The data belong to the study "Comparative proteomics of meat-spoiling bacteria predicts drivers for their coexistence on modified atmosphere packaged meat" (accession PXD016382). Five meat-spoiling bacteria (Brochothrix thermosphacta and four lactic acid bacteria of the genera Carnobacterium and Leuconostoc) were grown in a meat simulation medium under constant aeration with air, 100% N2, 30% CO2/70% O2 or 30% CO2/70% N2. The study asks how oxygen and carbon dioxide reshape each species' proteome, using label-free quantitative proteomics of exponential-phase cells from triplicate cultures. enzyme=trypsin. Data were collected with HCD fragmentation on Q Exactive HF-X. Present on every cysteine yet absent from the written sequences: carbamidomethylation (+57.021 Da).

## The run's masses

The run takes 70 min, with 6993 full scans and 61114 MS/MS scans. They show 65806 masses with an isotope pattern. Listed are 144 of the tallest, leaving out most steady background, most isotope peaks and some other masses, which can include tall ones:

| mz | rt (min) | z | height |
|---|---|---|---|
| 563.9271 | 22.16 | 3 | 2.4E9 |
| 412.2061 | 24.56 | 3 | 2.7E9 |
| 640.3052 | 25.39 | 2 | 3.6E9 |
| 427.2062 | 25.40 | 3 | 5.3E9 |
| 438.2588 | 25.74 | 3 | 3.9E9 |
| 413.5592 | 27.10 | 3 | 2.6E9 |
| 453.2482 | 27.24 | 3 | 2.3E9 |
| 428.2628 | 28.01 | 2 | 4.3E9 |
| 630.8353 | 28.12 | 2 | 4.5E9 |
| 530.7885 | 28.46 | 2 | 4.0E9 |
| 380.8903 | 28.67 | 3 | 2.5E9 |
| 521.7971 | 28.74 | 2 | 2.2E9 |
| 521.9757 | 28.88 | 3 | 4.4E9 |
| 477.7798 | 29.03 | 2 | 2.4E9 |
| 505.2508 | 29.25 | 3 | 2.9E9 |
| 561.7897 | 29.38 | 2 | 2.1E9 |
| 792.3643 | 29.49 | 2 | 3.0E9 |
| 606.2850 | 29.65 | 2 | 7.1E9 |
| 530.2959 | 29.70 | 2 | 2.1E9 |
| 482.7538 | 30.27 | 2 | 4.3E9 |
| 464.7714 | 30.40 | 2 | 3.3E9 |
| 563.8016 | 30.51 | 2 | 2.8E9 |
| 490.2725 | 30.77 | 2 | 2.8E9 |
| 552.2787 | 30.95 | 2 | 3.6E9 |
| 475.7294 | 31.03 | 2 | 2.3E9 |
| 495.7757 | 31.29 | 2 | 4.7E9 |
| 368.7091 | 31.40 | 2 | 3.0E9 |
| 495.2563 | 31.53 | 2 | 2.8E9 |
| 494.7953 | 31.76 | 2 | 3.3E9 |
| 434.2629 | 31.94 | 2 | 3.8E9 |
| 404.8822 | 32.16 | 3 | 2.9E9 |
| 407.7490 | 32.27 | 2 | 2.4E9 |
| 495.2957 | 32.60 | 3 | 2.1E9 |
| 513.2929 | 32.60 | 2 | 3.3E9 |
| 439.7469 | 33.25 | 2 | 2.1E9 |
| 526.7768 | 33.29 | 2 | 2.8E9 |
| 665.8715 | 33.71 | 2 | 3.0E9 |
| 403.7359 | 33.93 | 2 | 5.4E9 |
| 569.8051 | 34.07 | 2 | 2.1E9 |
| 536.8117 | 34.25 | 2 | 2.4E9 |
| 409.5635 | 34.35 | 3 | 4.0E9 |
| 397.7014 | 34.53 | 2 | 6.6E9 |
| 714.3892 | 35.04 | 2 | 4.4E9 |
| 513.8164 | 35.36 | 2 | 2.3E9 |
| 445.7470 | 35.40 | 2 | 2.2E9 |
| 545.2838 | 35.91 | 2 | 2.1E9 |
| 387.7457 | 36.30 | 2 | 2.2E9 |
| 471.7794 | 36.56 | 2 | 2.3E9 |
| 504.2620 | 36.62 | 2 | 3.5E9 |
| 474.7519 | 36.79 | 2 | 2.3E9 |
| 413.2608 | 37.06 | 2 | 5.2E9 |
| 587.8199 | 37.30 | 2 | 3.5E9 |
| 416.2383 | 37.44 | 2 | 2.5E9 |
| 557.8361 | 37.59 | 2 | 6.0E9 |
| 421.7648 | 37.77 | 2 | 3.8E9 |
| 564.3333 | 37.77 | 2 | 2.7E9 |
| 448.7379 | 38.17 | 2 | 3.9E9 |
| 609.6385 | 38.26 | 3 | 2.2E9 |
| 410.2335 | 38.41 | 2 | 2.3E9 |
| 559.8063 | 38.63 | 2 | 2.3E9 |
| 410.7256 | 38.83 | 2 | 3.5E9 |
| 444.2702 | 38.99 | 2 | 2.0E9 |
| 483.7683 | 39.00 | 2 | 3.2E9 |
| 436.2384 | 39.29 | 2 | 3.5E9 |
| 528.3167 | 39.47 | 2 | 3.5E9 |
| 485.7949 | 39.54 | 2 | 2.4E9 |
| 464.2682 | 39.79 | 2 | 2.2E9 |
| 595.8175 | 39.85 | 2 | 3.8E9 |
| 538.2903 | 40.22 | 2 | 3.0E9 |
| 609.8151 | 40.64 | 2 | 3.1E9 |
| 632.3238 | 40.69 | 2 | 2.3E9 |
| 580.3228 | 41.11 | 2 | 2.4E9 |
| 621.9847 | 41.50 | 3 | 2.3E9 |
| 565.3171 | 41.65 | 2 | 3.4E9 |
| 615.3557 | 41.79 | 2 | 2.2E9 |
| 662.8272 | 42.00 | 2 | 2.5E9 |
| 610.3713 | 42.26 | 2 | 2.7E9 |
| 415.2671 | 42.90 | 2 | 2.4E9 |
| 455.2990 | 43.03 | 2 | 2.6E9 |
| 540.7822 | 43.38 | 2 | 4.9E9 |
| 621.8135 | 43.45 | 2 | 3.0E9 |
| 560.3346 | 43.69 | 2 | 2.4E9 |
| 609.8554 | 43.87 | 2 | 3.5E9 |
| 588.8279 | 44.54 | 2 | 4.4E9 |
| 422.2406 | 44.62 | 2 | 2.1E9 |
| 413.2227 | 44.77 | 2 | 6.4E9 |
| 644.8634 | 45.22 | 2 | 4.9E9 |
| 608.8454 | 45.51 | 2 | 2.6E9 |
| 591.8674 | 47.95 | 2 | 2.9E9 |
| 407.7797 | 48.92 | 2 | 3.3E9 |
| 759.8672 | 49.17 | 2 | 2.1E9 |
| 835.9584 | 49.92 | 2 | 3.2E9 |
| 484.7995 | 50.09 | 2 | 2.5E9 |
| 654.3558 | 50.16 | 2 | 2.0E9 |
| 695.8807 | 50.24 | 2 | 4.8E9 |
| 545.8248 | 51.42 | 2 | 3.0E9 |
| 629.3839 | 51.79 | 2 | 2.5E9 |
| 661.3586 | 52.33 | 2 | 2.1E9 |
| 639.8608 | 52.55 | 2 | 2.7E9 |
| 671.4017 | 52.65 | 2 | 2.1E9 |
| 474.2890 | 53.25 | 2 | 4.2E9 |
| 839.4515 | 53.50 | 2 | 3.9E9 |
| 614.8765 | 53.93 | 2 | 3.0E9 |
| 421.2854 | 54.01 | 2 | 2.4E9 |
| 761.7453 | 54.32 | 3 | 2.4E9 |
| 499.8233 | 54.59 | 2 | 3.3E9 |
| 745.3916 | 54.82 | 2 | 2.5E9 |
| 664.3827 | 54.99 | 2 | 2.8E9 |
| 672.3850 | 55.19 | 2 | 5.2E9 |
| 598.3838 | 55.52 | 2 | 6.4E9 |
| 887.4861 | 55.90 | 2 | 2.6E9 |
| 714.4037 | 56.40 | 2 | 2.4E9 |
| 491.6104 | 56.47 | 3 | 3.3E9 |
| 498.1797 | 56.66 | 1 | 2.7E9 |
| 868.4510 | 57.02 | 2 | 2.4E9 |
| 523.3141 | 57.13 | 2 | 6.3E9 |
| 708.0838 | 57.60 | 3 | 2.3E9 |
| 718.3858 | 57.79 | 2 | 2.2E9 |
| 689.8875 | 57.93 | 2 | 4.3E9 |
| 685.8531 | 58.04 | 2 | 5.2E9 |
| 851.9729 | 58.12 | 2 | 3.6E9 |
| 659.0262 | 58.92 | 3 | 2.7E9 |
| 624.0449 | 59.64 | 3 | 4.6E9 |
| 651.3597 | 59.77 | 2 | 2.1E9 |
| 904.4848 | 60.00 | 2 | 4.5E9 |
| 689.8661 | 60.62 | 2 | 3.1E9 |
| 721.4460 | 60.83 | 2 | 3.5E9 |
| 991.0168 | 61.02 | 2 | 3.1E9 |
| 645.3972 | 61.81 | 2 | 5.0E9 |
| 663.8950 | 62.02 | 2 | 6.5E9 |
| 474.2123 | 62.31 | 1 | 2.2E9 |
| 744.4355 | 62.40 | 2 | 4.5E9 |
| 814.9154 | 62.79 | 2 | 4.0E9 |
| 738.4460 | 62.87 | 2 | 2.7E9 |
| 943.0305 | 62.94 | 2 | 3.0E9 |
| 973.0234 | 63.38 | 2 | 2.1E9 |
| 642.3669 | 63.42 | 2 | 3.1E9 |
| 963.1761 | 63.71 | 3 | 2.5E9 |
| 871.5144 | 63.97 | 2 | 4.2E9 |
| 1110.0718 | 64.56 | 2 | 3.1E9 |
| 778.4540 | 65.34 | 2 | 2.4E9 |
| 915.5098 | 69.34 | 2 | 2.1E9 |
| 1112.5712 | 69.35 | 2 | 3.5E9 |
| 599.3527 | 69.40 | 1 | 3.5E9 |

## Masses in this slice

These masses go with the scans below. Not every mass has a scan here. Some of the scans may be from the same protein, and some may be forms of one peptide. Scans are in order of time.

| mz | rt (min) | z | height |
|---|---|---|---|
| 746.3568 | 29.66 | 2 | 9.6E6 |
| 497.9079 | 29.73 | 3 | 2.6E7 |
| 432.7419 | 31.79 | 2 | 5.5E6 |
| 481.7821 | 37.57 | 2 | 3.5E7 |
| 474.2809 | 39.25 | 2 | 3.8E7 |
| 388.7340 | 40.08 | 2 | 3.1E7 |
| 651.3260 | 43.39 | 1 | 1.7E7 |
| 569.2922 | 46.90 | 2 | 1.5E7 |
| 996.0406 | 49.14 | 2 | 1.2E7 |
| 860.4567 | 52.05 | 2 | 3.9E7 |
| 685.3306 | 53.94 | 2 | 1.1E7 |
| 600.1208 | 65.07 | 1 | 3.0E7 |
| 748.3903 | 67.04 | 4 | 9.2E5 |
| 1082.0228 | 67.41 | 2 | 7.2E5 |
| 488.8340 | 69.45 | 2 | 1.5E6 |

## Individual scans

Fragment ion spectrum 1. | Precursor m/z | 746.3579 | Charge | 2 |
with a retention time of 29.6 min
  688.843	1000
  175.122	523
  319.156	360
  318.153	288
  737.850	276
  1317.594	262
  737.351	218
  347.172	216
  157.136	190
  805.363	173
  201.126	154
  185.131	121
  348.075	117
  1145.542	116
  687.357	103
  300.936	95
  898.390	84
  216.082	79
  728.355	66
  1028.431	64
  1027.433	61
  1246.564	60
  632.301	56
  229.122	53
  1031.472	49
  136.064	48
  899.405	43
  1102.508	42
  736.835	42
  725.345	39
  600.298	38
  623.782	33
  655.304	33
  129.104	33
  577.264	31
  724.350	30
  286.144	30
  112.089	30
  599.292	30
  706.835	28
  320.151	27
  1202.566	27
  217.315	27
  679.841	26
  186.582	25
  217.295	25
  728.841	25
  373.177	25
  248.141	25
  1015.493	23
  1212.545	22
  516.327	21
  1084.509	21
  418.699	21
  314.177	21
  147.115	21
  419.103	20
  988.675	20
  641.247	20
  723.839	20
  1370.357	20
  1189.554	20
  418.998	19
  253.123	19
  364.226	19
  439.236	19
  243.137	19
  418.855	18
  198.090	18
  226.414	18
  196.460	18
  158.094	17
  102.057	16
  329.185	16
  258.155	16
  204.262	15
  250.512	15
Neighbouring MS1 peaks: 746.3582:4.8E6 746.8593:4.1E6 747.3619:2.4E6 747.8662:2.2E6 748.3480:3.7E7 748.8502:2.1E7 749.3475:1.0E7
Proposed peptide: DIGSASRPMTEGDR
Probability: 99%
Not ruled out: -
Protein: Signal peptide peptidase SppA (sppA, A0A2R7ZZX1)
Ion assignments: {"102.057": "immonium E", "112.089": "immonium R-NH3", "158.094": "y1-NH3", "175.122": "y1", "201.126": "a2", "229.122": "b2", "286.144": "b3", "329.185": "IGSA internal", "347.172": "y3", "373.177": "b4", "577.264": "y5", "623.782": "y12-NH3^2+", "632.301": "y12^2+", "679.841": "y13-H2O^2+", "687.357": "b7", "688.843": "y13^2+", "737.351": "parent-H2O^2+", "737.850": "parent-NH3^2+", "805.363": "y7", "1031.472": "y9-NH3", "1102.508": "y10-NH3", "1145.542": "b11", "1189.554": "y11-NH3", "1202.566": "b12", "1246.564": "y12-NH3", "1317.594": "b13"}

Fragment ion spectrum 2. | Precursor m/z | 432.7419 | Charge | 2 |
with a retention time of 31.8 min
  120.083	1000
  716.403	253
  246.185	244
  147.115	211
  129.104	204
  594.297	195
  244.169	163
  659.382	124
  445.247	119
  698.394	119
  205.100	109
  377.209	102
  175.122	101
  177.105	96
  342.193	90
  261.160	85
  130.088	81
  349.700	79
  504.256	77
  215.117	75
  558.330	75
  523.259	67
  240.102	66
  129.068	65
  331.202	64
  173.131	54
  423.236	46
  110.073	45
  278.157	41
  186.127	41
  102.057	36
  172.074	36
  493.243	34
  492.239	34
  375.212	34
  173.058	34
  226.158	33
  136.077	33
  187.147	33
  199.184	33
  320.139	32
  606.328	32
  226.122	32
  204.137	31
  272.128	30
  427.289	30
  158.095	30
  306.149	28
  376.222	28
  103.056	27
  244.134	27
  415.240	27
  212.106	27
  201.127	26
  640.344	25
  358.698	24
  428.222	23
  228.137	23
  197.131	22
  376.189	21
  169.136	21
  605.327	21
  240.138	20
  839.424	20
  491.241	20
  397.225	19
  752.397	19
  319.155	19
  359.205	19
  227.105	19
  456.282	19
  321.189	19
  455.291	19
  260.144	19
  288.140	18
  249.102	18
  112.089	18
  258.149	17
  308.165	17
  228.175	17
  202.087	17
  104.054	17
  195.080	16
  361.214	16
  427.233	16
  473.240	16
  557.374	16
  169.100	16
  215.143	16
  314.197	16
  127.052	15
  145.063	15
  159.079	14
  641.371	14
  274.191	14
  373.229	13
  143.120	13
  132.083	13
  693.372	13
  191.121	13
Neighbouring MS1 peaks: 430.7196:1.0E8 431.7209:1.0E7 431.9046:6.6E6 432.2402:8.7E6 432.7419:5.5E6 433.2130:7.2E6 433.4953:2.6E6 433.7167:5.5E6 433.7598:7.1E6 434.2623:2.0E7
Proposed peptide: FGTINSPK at M+1
Probability: 99%
Not ruled out: -
Protein: Signal peptide peptidase SppA (sppA, A0A2R7ZZX1)
Ion assignments: {"120.083": "immonium F", "129.104": "y1-H2O", "130.088": "y1-NH3", "147.115": "y1", "159.079": "GT internal", "177.105": "a2", "187.147": "TI-CO internal", "197.131": "TI-H2O internal", "202.087": "NS internal", "205.100": "b2", "215.143": "TI internal", "226.158": "y2-H2O", "228.137": "IN internal", "244.169": "y2", "278.157": "a3", "288.140": "b3-H2O", "306.149": "b3", "321.189": "y6-H2O^2+", "331.202": "y3", "349.700": "y7-H2O^2+", "423.236": "parent-H2O^2+", "427.233": "y4-H2O", "428.222": "y4-NH3", "445.247": "y4", "558.330": "y5", "641.371": "y6-H2O", "659.382": "y6", "698.394": "y7-H2O", "716.403": "y7"}

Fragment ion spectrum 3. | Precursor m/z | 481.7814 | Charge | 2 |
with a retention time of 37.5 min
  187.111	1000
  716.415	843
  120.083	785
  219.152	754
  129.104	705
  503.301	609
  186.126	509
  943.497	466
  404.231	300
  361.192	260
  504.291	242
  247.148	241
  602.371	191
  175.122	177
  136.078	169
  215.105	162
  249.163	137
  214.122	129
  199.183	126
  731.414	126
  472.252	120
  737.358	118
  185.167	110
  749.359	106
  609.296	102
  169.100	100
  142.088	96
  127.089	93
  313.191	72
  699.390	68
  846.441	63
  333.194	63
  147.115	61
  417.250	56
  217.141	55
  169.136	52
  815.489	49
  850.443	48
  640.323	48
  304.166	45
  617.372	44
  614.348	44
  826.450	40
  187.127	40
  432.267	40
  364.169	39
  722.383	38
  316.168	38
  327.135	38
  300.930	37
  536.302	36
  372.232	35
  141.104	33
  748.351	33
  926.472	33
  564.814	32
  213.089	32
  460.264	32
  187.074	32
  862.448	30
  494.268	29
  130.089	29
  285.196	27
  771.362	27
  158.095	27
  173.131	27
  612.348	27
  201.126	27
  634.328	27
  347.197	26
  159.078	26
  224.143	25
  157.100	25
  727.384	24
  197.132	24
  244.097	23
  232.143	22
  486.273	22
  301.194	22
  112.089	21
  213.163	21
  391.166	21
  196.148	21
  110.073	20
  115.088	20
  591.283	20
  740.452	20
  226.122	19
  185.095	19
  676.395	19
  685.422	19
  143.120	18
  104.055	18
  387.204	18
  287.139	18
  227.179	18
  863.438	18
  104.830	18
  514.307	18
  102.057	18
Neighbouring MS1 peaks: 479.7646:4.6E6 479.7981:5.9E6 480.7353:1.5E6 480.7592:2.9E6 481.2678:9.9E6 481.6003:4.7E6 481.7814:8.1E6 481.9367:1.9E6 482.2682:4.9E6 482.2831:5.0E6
Proposed peptide: FVNVVATGR
Probability: 99%
Not ruled out: -
Protein: Signal peptide peptidase SppA (sppA, A0A2R7ZZX1)
Ion assignments: {"112.089": "immonium R-NH3", "120.083": "immonium F", "158.095": "y1-NH3", "159.078": "TG internal", "175.122": "y1", "186.126": "VN-CO internal", "214.122": "VN internal", "219.152": "a2", "232.143": "y2", "247.148": "b2", "313.191": "VNV internal", "316.168": "y3-NH3", "333.194": "y3", "361.192": "b3", "387.204": "y4-NH3", "404.231": "y4", "432.267": "a4", "460.264": "b4", "486.273": "y5-NH3", "503.301": "y5", "602.371": "y6", "699.390": "y7-NH3", "716.415": "y7", "731.414": "b7", "815.489": "y8"}
Further peaks fit a co-eluting peptide: DVVGKPDNLSIER [z=3] - b2 215.105, y2 304.166, y3 417.250, y5 617.372, y7 846.441, y8 943.497

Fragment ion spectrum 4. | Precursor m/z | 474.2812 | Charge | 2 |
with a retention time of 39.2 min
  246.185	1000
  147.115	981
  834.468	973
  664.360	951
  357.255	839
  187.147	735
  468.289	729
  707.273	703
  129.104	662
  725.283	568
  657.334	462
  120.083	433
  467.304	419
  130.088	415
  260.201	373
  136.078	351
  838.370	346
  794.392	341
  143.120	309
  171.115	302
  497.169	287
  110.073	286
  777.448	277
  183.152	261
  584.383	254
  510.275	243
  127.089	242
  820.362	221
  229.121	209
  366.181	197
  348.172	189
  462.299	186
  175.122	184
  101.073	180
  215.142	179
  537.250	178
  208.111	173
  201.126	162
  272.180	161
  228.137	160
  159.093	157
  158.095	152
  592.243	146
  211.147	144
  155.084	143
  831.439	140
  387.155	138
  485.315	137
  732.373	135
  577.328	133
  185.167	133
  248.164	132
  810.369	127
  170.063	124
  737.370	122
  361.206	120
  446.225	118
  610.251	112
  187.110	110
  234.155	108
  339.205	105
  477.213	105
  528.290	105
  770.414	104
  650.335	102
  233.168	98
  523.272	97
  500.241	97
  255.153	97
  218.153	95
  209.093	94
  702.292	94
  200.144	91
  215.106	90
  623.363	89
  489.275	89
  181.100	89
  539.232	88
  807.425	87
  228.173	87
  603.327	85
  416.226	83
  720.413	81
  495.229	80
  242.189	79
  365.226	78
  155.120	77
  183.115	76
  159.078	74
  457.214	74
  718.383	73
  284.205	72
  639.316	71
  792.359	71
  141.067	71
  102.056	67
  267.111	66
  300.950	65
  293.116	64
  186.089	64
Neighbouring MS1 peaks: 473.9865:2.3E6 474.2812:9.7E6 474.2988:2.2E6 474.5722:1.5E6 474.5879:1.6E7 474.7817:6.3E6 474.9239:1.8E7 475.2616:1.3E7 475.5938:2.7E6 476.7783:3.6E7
Proposed peptide: LGISDTTIK
Probability: 99%
Not ruled out: -
Protein: Signal peptide peptidase SppA (sppA, A0A2R7ZZX1)
Ion assignments: {"129.104": "y1-H2O", "130.088": "y1-NH3", "143.120": "a2", "147.115": "y1", "171.115": "b2", "242.189": "y2-H2O", "260.201": "y2", "462.299": "y4", "577.328": "y5", "664.360": "y6", "777.448": "y7", "834.468": "y8"}
Further peaks fit a co-eluting peptide: EVHEDDLVQPLK [z=3] - b2 229.121, y3 357.255, b3 366.181, y4 485.315, b4 495.229, y5 584.383, b5 610.251, b6 725.283, b7 838.370

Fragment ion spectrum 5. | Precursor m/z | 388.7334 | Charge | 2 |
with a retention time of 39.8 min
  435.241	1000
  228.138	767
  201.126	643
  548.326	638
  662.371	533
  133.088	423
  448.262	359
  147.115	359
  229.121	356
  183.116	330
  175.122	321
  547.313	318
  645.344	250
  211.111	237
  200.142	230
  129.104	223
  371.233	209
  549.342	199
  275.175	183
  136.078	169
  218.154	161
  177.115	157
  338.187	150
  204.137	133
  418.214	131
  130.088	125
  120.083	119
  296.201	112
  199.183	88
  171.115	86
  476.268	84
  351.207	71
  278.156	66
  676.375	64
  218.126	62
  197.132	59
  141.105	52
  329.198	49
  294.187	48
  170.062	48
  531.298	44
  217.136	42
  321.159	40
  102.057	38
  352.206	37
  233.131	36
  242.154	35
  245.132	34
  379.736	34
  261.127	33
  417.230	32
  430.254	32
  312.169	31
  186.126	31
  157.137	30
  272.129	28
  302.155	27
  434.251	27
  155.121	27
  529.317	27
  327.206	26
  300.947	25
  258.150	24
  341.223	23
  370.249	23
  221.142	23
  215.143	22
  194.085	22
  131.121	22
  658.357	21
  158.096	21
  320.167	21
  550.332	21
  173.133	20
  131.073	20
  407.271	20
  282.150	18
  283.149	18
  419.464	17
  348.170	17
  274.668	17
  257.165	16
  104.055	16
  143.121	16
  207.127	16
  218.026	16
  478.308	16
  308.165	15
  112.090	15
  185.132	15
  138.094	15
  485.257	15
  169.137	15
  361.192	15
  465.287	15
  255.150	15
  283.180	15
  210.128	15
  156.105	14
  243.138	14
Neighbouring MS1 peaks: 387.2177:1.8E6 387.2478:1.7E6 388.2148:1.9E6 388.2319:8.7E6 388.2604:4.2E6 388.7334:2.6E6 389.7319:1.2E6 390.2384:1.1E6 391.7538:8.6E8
Proposed peptide: unassigned

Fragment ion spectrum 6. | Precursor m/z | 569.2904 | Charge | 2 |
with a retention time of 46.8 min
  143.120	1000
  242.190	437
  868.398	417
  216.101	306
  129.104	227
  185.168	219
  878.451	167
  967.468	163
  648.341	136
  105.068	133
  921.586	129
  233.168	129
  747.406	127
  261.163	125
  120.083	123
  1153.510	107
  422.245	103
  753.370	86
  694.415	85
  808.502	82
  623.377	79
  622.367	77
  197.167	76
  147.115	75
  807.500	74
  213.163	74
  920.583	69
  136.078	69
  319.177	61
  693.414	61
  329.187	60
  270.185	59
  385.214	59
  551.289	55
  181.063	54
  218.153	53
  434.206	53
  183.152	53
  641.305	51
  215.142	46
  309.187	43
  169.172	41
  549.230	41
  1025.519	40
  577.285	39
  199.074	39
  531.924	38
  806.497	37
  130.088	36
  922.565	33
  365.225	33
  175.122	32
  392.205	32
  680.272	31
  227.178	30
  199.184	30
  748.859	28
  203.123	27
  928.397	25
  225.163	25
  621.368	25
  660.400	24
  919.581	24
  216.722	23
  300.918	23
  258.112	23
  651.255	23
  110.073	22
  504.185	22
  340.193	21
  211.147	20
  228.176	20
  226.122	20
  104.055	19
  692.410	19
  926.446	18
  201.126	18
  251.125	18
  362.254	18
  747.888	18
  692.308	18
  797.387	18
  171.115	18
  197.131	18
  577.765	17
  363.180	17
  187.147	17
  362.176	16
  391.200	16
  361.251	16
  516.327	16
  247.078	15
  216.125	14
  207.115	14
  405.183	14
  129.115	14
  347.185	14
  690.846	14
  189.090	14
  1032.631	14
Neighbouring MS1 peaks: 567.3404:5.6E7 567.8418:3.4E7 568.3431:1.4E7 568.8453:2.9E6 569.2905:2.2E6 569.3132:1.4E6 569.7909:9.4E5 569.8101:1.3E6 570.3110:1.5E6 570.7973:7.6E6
Proposed peptide: no reliable match

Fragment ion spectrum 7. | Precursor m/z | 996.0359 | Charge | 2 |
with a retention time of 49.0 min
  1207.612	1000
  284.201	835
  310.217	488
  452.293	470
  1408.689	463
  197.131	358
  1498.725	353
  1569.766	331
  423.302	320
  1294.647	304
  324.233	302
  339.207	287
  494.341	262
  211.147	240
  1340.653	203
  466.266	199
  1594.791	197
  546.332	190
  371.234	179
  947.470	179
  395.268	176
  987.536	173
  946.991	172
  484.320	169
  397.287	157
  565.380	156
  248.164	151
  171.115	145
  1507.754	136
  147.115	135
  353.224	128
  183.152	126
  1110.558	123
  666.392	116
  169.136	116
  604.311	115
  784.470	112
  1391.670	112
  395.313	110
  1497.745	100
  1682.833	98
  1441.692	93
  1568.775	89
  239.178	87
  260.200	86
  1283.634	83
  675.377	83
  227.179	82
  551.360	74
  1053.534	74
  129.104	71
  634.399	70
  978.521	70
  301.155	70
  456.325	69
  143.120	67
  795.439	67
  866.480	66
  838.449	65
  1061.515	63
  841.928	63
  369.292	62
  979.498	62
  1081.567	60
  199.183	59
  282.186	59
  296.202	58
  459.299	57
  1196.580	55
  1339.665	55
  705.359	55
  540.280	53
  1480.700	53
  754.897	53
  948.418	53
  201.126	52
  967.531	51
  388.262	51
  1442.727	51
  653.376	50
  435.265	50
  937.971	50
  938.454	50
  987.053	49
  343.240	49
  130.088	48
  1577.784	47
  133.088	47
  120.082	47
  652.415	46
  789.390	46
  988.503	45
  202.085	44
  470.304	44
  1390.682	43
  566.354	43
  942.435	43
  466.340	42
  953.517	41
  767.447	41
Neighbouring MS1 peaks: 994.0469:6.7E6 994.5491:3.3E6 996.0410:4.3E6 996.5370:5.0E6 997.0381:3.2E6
Proposed peptide: GIILSVNSPGGGTYESAQIK
Probability: 99%
Not ruled out: -
Protein: Signal peptide peptidase SppA (sppA, A0A2R7ZZX1)
Ion assignments: {"129.104": "y1-H2O", "130.088": "y1-NH3", "143.120": "a2", "147.115": "y1", "171.115": "b2", "260.200": "y2", "284.201": "b3", "301.155": "SVN internal", "369.292": "a4", "371.234": "y3-NH3", "388.262": "y3", "397.287": "b4", "456.325": "a5", "459.299": "y4", "484.320": "b5", "546.332": "y5", "565.380": "b6-H2O", "604.311": "y12^2+", "675.377": "y6", "767.447": "b8-NH3", "784.470": "b8", "789.390": "y16-NH3^2+", "838.449": "y7", "967.531": "y19^2+", "1053.534": "y10", "1110.558": "y11", "1207.612": "y12", "1294.647": "y13", "1390.682": "y14-H2O", "1391.670": "y14-NH3", "1408.689": "y14", "1507.754": "y15", "1594.791": "y16"}
Further peaks fit a co-eluting peptide: VPIIAGTGSNNTAETVAFTK [z=2] - b2 197.131, y2 248.164, b3 310.217, b4 423.302, b5 494.341, b6 551.360, b7 652.415, y6 666.392, y7 795.439, y10 1081.567, y13 1339.665, y15 1497.745, y16 1568.775

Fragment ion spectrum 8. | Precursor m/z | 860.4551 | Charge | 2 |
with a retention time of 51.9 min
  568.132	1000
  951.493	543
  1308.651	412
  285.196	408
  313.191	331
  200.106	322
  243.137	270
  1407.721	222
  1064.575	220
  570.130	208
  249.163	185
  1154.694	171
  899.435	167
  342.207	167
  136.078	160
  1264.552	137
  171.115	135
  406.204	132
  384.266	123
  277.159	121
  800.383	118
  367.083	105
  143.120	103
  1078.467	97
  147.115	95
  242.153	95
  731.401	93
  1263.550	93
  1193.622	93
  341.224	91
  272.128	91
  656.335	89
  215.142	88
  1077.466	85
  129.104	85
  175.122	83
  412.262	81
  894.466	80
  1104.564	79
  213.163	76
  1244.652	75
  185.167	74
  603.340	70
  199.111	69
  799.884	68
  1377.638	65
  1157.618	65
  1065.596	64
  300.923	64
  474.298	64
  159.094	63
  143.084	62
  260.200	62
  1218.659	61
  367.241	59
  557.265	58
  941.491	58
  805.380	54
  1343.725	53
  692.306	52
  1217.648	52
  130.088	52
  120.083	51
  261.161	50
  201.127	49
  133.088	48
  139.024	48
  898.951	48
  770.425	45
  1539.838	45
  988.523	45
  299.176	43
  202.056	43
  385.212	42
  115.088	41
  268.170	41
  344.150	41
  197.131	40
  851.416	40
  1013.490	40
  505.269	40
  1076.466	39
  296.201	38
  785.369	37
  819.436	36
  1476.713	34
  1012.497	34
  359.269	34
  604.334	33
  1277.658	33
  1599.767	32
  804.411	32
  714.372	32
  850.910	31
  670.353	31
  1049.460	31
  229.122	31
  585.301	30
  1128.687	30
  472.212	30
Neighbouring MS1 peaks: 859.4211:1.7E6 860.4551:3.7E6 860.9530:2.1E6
Proposed peptide: AAGLVDEIGYQEDVIK
Probability: 99%
Not ruled out: -
Protein: Signal peptide peptidase SppA (sppA, A0A2R7ZZX1)
Ion assignments: {"115.088": "a2", "129.104": "y1-H2O", "130.088": "y1-NH3", "136.078": "immonium Y", "143.084": "b2", "147.115": "y1", "200.106": "b3", "242.153": "AGL internal", "260.200": "y2", "285.196": "a4", "313.191": "b4", "341.224": "AGLV internal", "344.150": "VDE internal", "359.269": "y3", "384.266": "a5", "385.212": "GLVD internal", "412.262": "b5", "472.212": "QEDV internal", "474.298": "y4", "603.340": "y5", "656.335": "b7", "714.372": "y6-NH3", "731.401": "y6", "894.466": "y7", "951.493": "y8", "1064.575": "y9", "1193.622": "y10", "1308.651": "y11", "1407.721": "y12"}

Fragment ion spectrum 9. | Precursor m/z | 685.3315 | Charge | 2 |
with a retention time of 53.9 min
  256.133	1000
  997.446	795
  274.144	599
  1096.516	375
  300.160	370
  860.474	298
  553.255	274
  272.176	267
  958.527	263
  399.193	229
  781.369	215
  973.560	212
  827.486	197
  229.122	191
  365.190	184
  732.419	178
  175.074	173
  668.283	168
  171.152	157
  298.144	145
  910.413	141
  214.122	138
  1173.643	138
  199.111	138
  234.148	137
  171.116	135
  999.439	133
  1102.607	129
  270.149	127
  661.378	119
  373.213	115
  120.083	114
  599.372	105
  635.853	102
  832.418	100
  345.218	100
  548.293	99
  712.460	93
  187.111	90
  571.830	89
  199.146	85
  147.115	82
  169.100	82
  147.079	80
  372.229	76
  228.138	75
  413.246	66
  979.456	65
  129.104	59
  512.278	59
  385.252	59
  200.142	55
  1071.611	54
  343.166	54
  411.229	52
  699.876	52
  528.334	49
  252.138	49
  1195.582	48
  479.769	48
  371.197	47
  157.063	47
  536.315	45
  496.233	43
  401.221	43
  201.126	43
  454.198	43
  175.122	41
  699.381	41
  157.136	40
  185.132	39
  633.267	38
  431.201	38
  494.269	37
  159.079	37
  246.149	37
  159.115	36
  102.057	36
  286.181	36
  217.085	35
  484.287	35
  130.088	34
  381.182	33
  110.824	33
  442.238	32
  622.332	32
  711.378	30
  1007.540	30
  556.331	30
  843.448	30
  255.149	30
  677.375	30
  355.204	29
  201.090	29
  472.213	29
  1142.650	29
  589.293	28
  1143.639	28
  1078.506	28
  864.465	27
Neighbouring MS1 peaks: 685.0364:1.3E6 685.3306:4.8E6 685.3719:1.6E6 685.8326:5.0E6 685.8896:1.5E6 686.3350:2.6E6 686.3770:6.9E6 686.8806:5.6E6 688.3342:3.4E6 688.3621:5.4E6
Proposed peptide: SSVVSELDGMMSK
Probability: 99%
Not ruled out: -
Protein: Signal peptide peptidase SppA (sppA, A0A2R7ZZX1)
Ion assignments: {"102.057": "immonium E", "129.104": "y1-H2O", "130.088": "y1-NH3", "147.079": "a2", "147.115": "y1", "157.063": "b2-H2O", "159.115": "SV-CO internal", "169.100": "SV-H2O internal", "171.152": "VV-CO internal", "175.074": "b2", "187.111": "SV internal", "199.146": "VV internal", "201.126": "LD-CO internal", "217.085": "SE internal", "229.122": "LD internal", "234.148": "y2", "246.149": "a3", "256.133": "b3-H2O", "274.144": "b3", "286.181": "SVV internal", "345.218": "a4", "355.204": "b4-H2O", "365.190": "y3", "373.213": "b4", "442.238": "b5-H2O", "496.233": "y4", "553.255": "y5", "589.293": "b6", "668.283": "y6", "781.369": "y7", "910.413": "y8", "997.446": "y9", "1078.506": "y10-H2O", "1096.516": "y10", "1195.582": "y11"}

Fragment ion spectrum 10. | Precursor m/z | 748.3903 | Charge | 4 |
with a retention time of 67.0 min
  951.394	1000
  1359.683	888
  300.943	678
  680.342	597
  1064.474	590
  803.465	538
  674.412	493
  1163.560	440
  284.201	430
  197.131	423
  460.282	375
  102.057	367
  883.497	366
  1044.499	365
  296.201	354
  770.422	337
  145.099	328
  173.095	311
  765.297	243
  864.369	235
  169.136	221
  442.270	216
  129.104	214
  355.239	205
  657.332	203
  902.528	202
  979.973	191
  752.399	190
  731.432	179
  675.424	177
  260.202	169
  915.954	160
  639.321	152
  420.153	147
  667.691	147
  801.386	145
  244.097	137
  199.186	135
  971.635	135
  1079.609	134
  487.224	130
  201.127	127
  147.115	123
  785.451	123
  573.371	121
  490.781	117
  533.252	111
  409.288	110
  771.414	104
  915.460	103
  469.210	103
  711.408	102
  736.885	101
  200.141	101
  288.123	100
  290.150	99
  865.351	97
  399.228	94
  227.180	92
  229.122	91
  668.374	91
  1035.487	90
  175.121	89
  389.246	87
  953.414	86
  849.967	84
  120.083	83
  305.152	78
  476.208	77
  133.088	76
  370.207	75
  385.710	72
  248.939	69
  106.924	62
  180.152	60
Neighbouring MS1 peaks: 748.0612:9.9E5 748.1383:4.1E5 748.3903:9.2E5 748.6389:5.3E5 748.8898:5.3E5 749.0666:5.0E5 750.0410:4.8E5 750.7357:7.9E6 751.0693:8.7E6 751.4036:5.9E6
Proposed peptide: not identified

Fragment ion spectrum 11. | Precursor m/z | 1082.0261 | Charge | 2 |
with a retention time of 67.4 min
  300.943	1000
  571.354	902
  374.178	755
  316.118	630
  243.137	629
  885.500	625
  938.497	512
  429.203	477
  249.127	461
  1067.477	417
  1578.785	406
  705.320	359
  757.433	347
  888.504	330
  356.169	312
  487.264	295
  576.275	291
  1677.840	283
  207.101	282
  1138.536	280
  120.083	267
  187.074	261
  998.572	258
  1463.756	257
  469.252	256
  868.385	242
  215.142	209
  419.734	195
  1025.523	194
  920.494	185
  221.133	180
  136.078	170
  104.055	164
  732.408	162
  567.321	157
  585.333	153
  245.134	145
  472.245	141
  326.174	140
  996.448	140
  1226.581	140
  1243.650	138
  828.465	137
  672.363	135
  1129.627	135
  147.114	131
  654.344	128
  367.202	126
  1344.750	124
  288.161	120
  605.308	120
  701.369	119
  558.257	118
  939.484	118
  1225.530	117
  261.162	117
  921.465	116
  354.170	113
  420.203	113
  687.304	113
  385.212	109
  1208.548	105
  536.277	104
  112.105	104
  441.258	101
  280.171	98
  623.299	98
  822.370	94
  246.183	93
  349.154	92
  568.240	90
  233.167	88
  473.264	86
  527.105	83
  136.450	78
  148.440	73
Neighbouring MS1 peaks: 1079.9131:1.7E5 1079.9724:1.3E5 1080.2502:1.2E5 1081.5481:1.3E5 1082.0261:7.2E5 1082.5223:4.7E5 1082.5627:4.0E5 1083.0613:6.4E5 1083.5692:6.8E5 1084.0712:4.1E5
Proposed peptide: DAELFEYQAASPSLSSLFTS
Probability: 99%
Not ruled out: -
Protein: Signal peptide peptidase SppA (sppA, A0A2R7ZZX1)
Ion assignments: {"120.083": "immonium F", "136.078": "immonium Y", "187.074": "b2", "207.101": "y2", "288.161": "SLS internal", "316.118": "b3", "354.170": "y3", "385.212": "SPSL internal", "429.203": "b4", "472.245": "PSLSS internal", "536.277": "y5-H2O", "576.275": "b5", "585.333": "PSLSSL internal", "687.304": "b6-H2O", "705.320": "b6", "868.385": "b7", "920.494": "y9-H2O", "938.497": "y9", "996.448": "b8", "1025.523": "y10", "1067.477": "b9"}

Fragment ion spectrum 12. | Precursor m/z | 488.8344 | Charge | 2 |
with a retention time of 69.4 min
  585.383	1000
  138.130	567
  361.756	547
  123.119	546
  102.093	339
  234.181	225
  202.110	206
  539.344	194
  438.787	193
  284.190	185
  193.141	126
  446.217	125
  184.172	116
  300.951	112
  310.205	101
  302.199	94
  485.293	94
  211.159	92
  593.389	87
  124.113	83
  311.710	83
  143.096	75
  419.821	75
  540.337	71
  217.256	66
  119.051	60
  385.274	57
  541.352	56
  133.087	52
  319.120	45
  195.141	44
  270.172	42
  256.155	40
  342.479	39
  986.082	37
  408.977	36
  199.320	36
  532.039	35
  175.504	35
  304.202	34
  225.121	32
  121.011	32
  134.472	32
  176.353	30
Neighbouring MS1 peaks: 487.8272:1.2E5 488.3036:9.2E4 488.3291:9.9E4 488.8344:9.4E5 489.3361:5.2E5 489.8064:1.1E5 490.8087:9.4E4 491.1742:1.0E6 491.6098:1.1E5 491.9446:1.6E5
Proposed peptide: no peptide assigned

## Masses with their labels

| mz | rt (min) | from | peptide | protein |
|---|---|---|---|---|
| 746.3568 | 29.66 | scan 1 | DIGSASRPMTEGDR | sppA |
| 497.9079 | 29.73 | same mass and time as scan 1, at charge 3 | DIGSASRPMTEGDR | sppA |
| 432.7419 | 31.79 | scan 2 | FGTINSPK at M+1 | sppA |
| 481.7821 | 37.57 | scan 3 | FVNVVATGR | sppA |
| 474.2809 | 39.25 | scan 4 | LGISDTTIK | sppA |
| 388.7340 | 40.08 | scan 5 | not assigned | - |
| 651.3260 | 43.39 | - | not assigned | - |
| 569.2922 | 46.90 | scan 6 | not assigned | - |
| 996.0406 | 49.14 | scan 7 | GIILSVNSPGGGTYESAQIK | sppA |
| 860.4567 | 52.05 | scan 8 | AAGLVDEIGYQEDVIK | sppA |
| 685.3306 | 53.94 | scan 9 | SSVVSELDGMMSK | sppA |
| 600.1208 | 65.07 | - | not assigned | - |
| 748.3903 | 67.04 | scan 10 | not assigned | - |
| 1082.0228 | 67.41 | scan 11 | DAELFEYQAASPSLSSLFTS | sppA |
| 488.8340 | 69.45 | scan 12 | not assigned | - |

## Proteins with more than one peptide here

- Scans 1, 2, 3, 4, 7, 8, 9 and 11: 8 peptides of Signal peptide peptidase SppA (sppA, A0A2R7ZZX1). These scans cover residues 109-128, 191-199, 205-218, 232-240, 263-278, 288-307 and 317-337 of its 345 residues.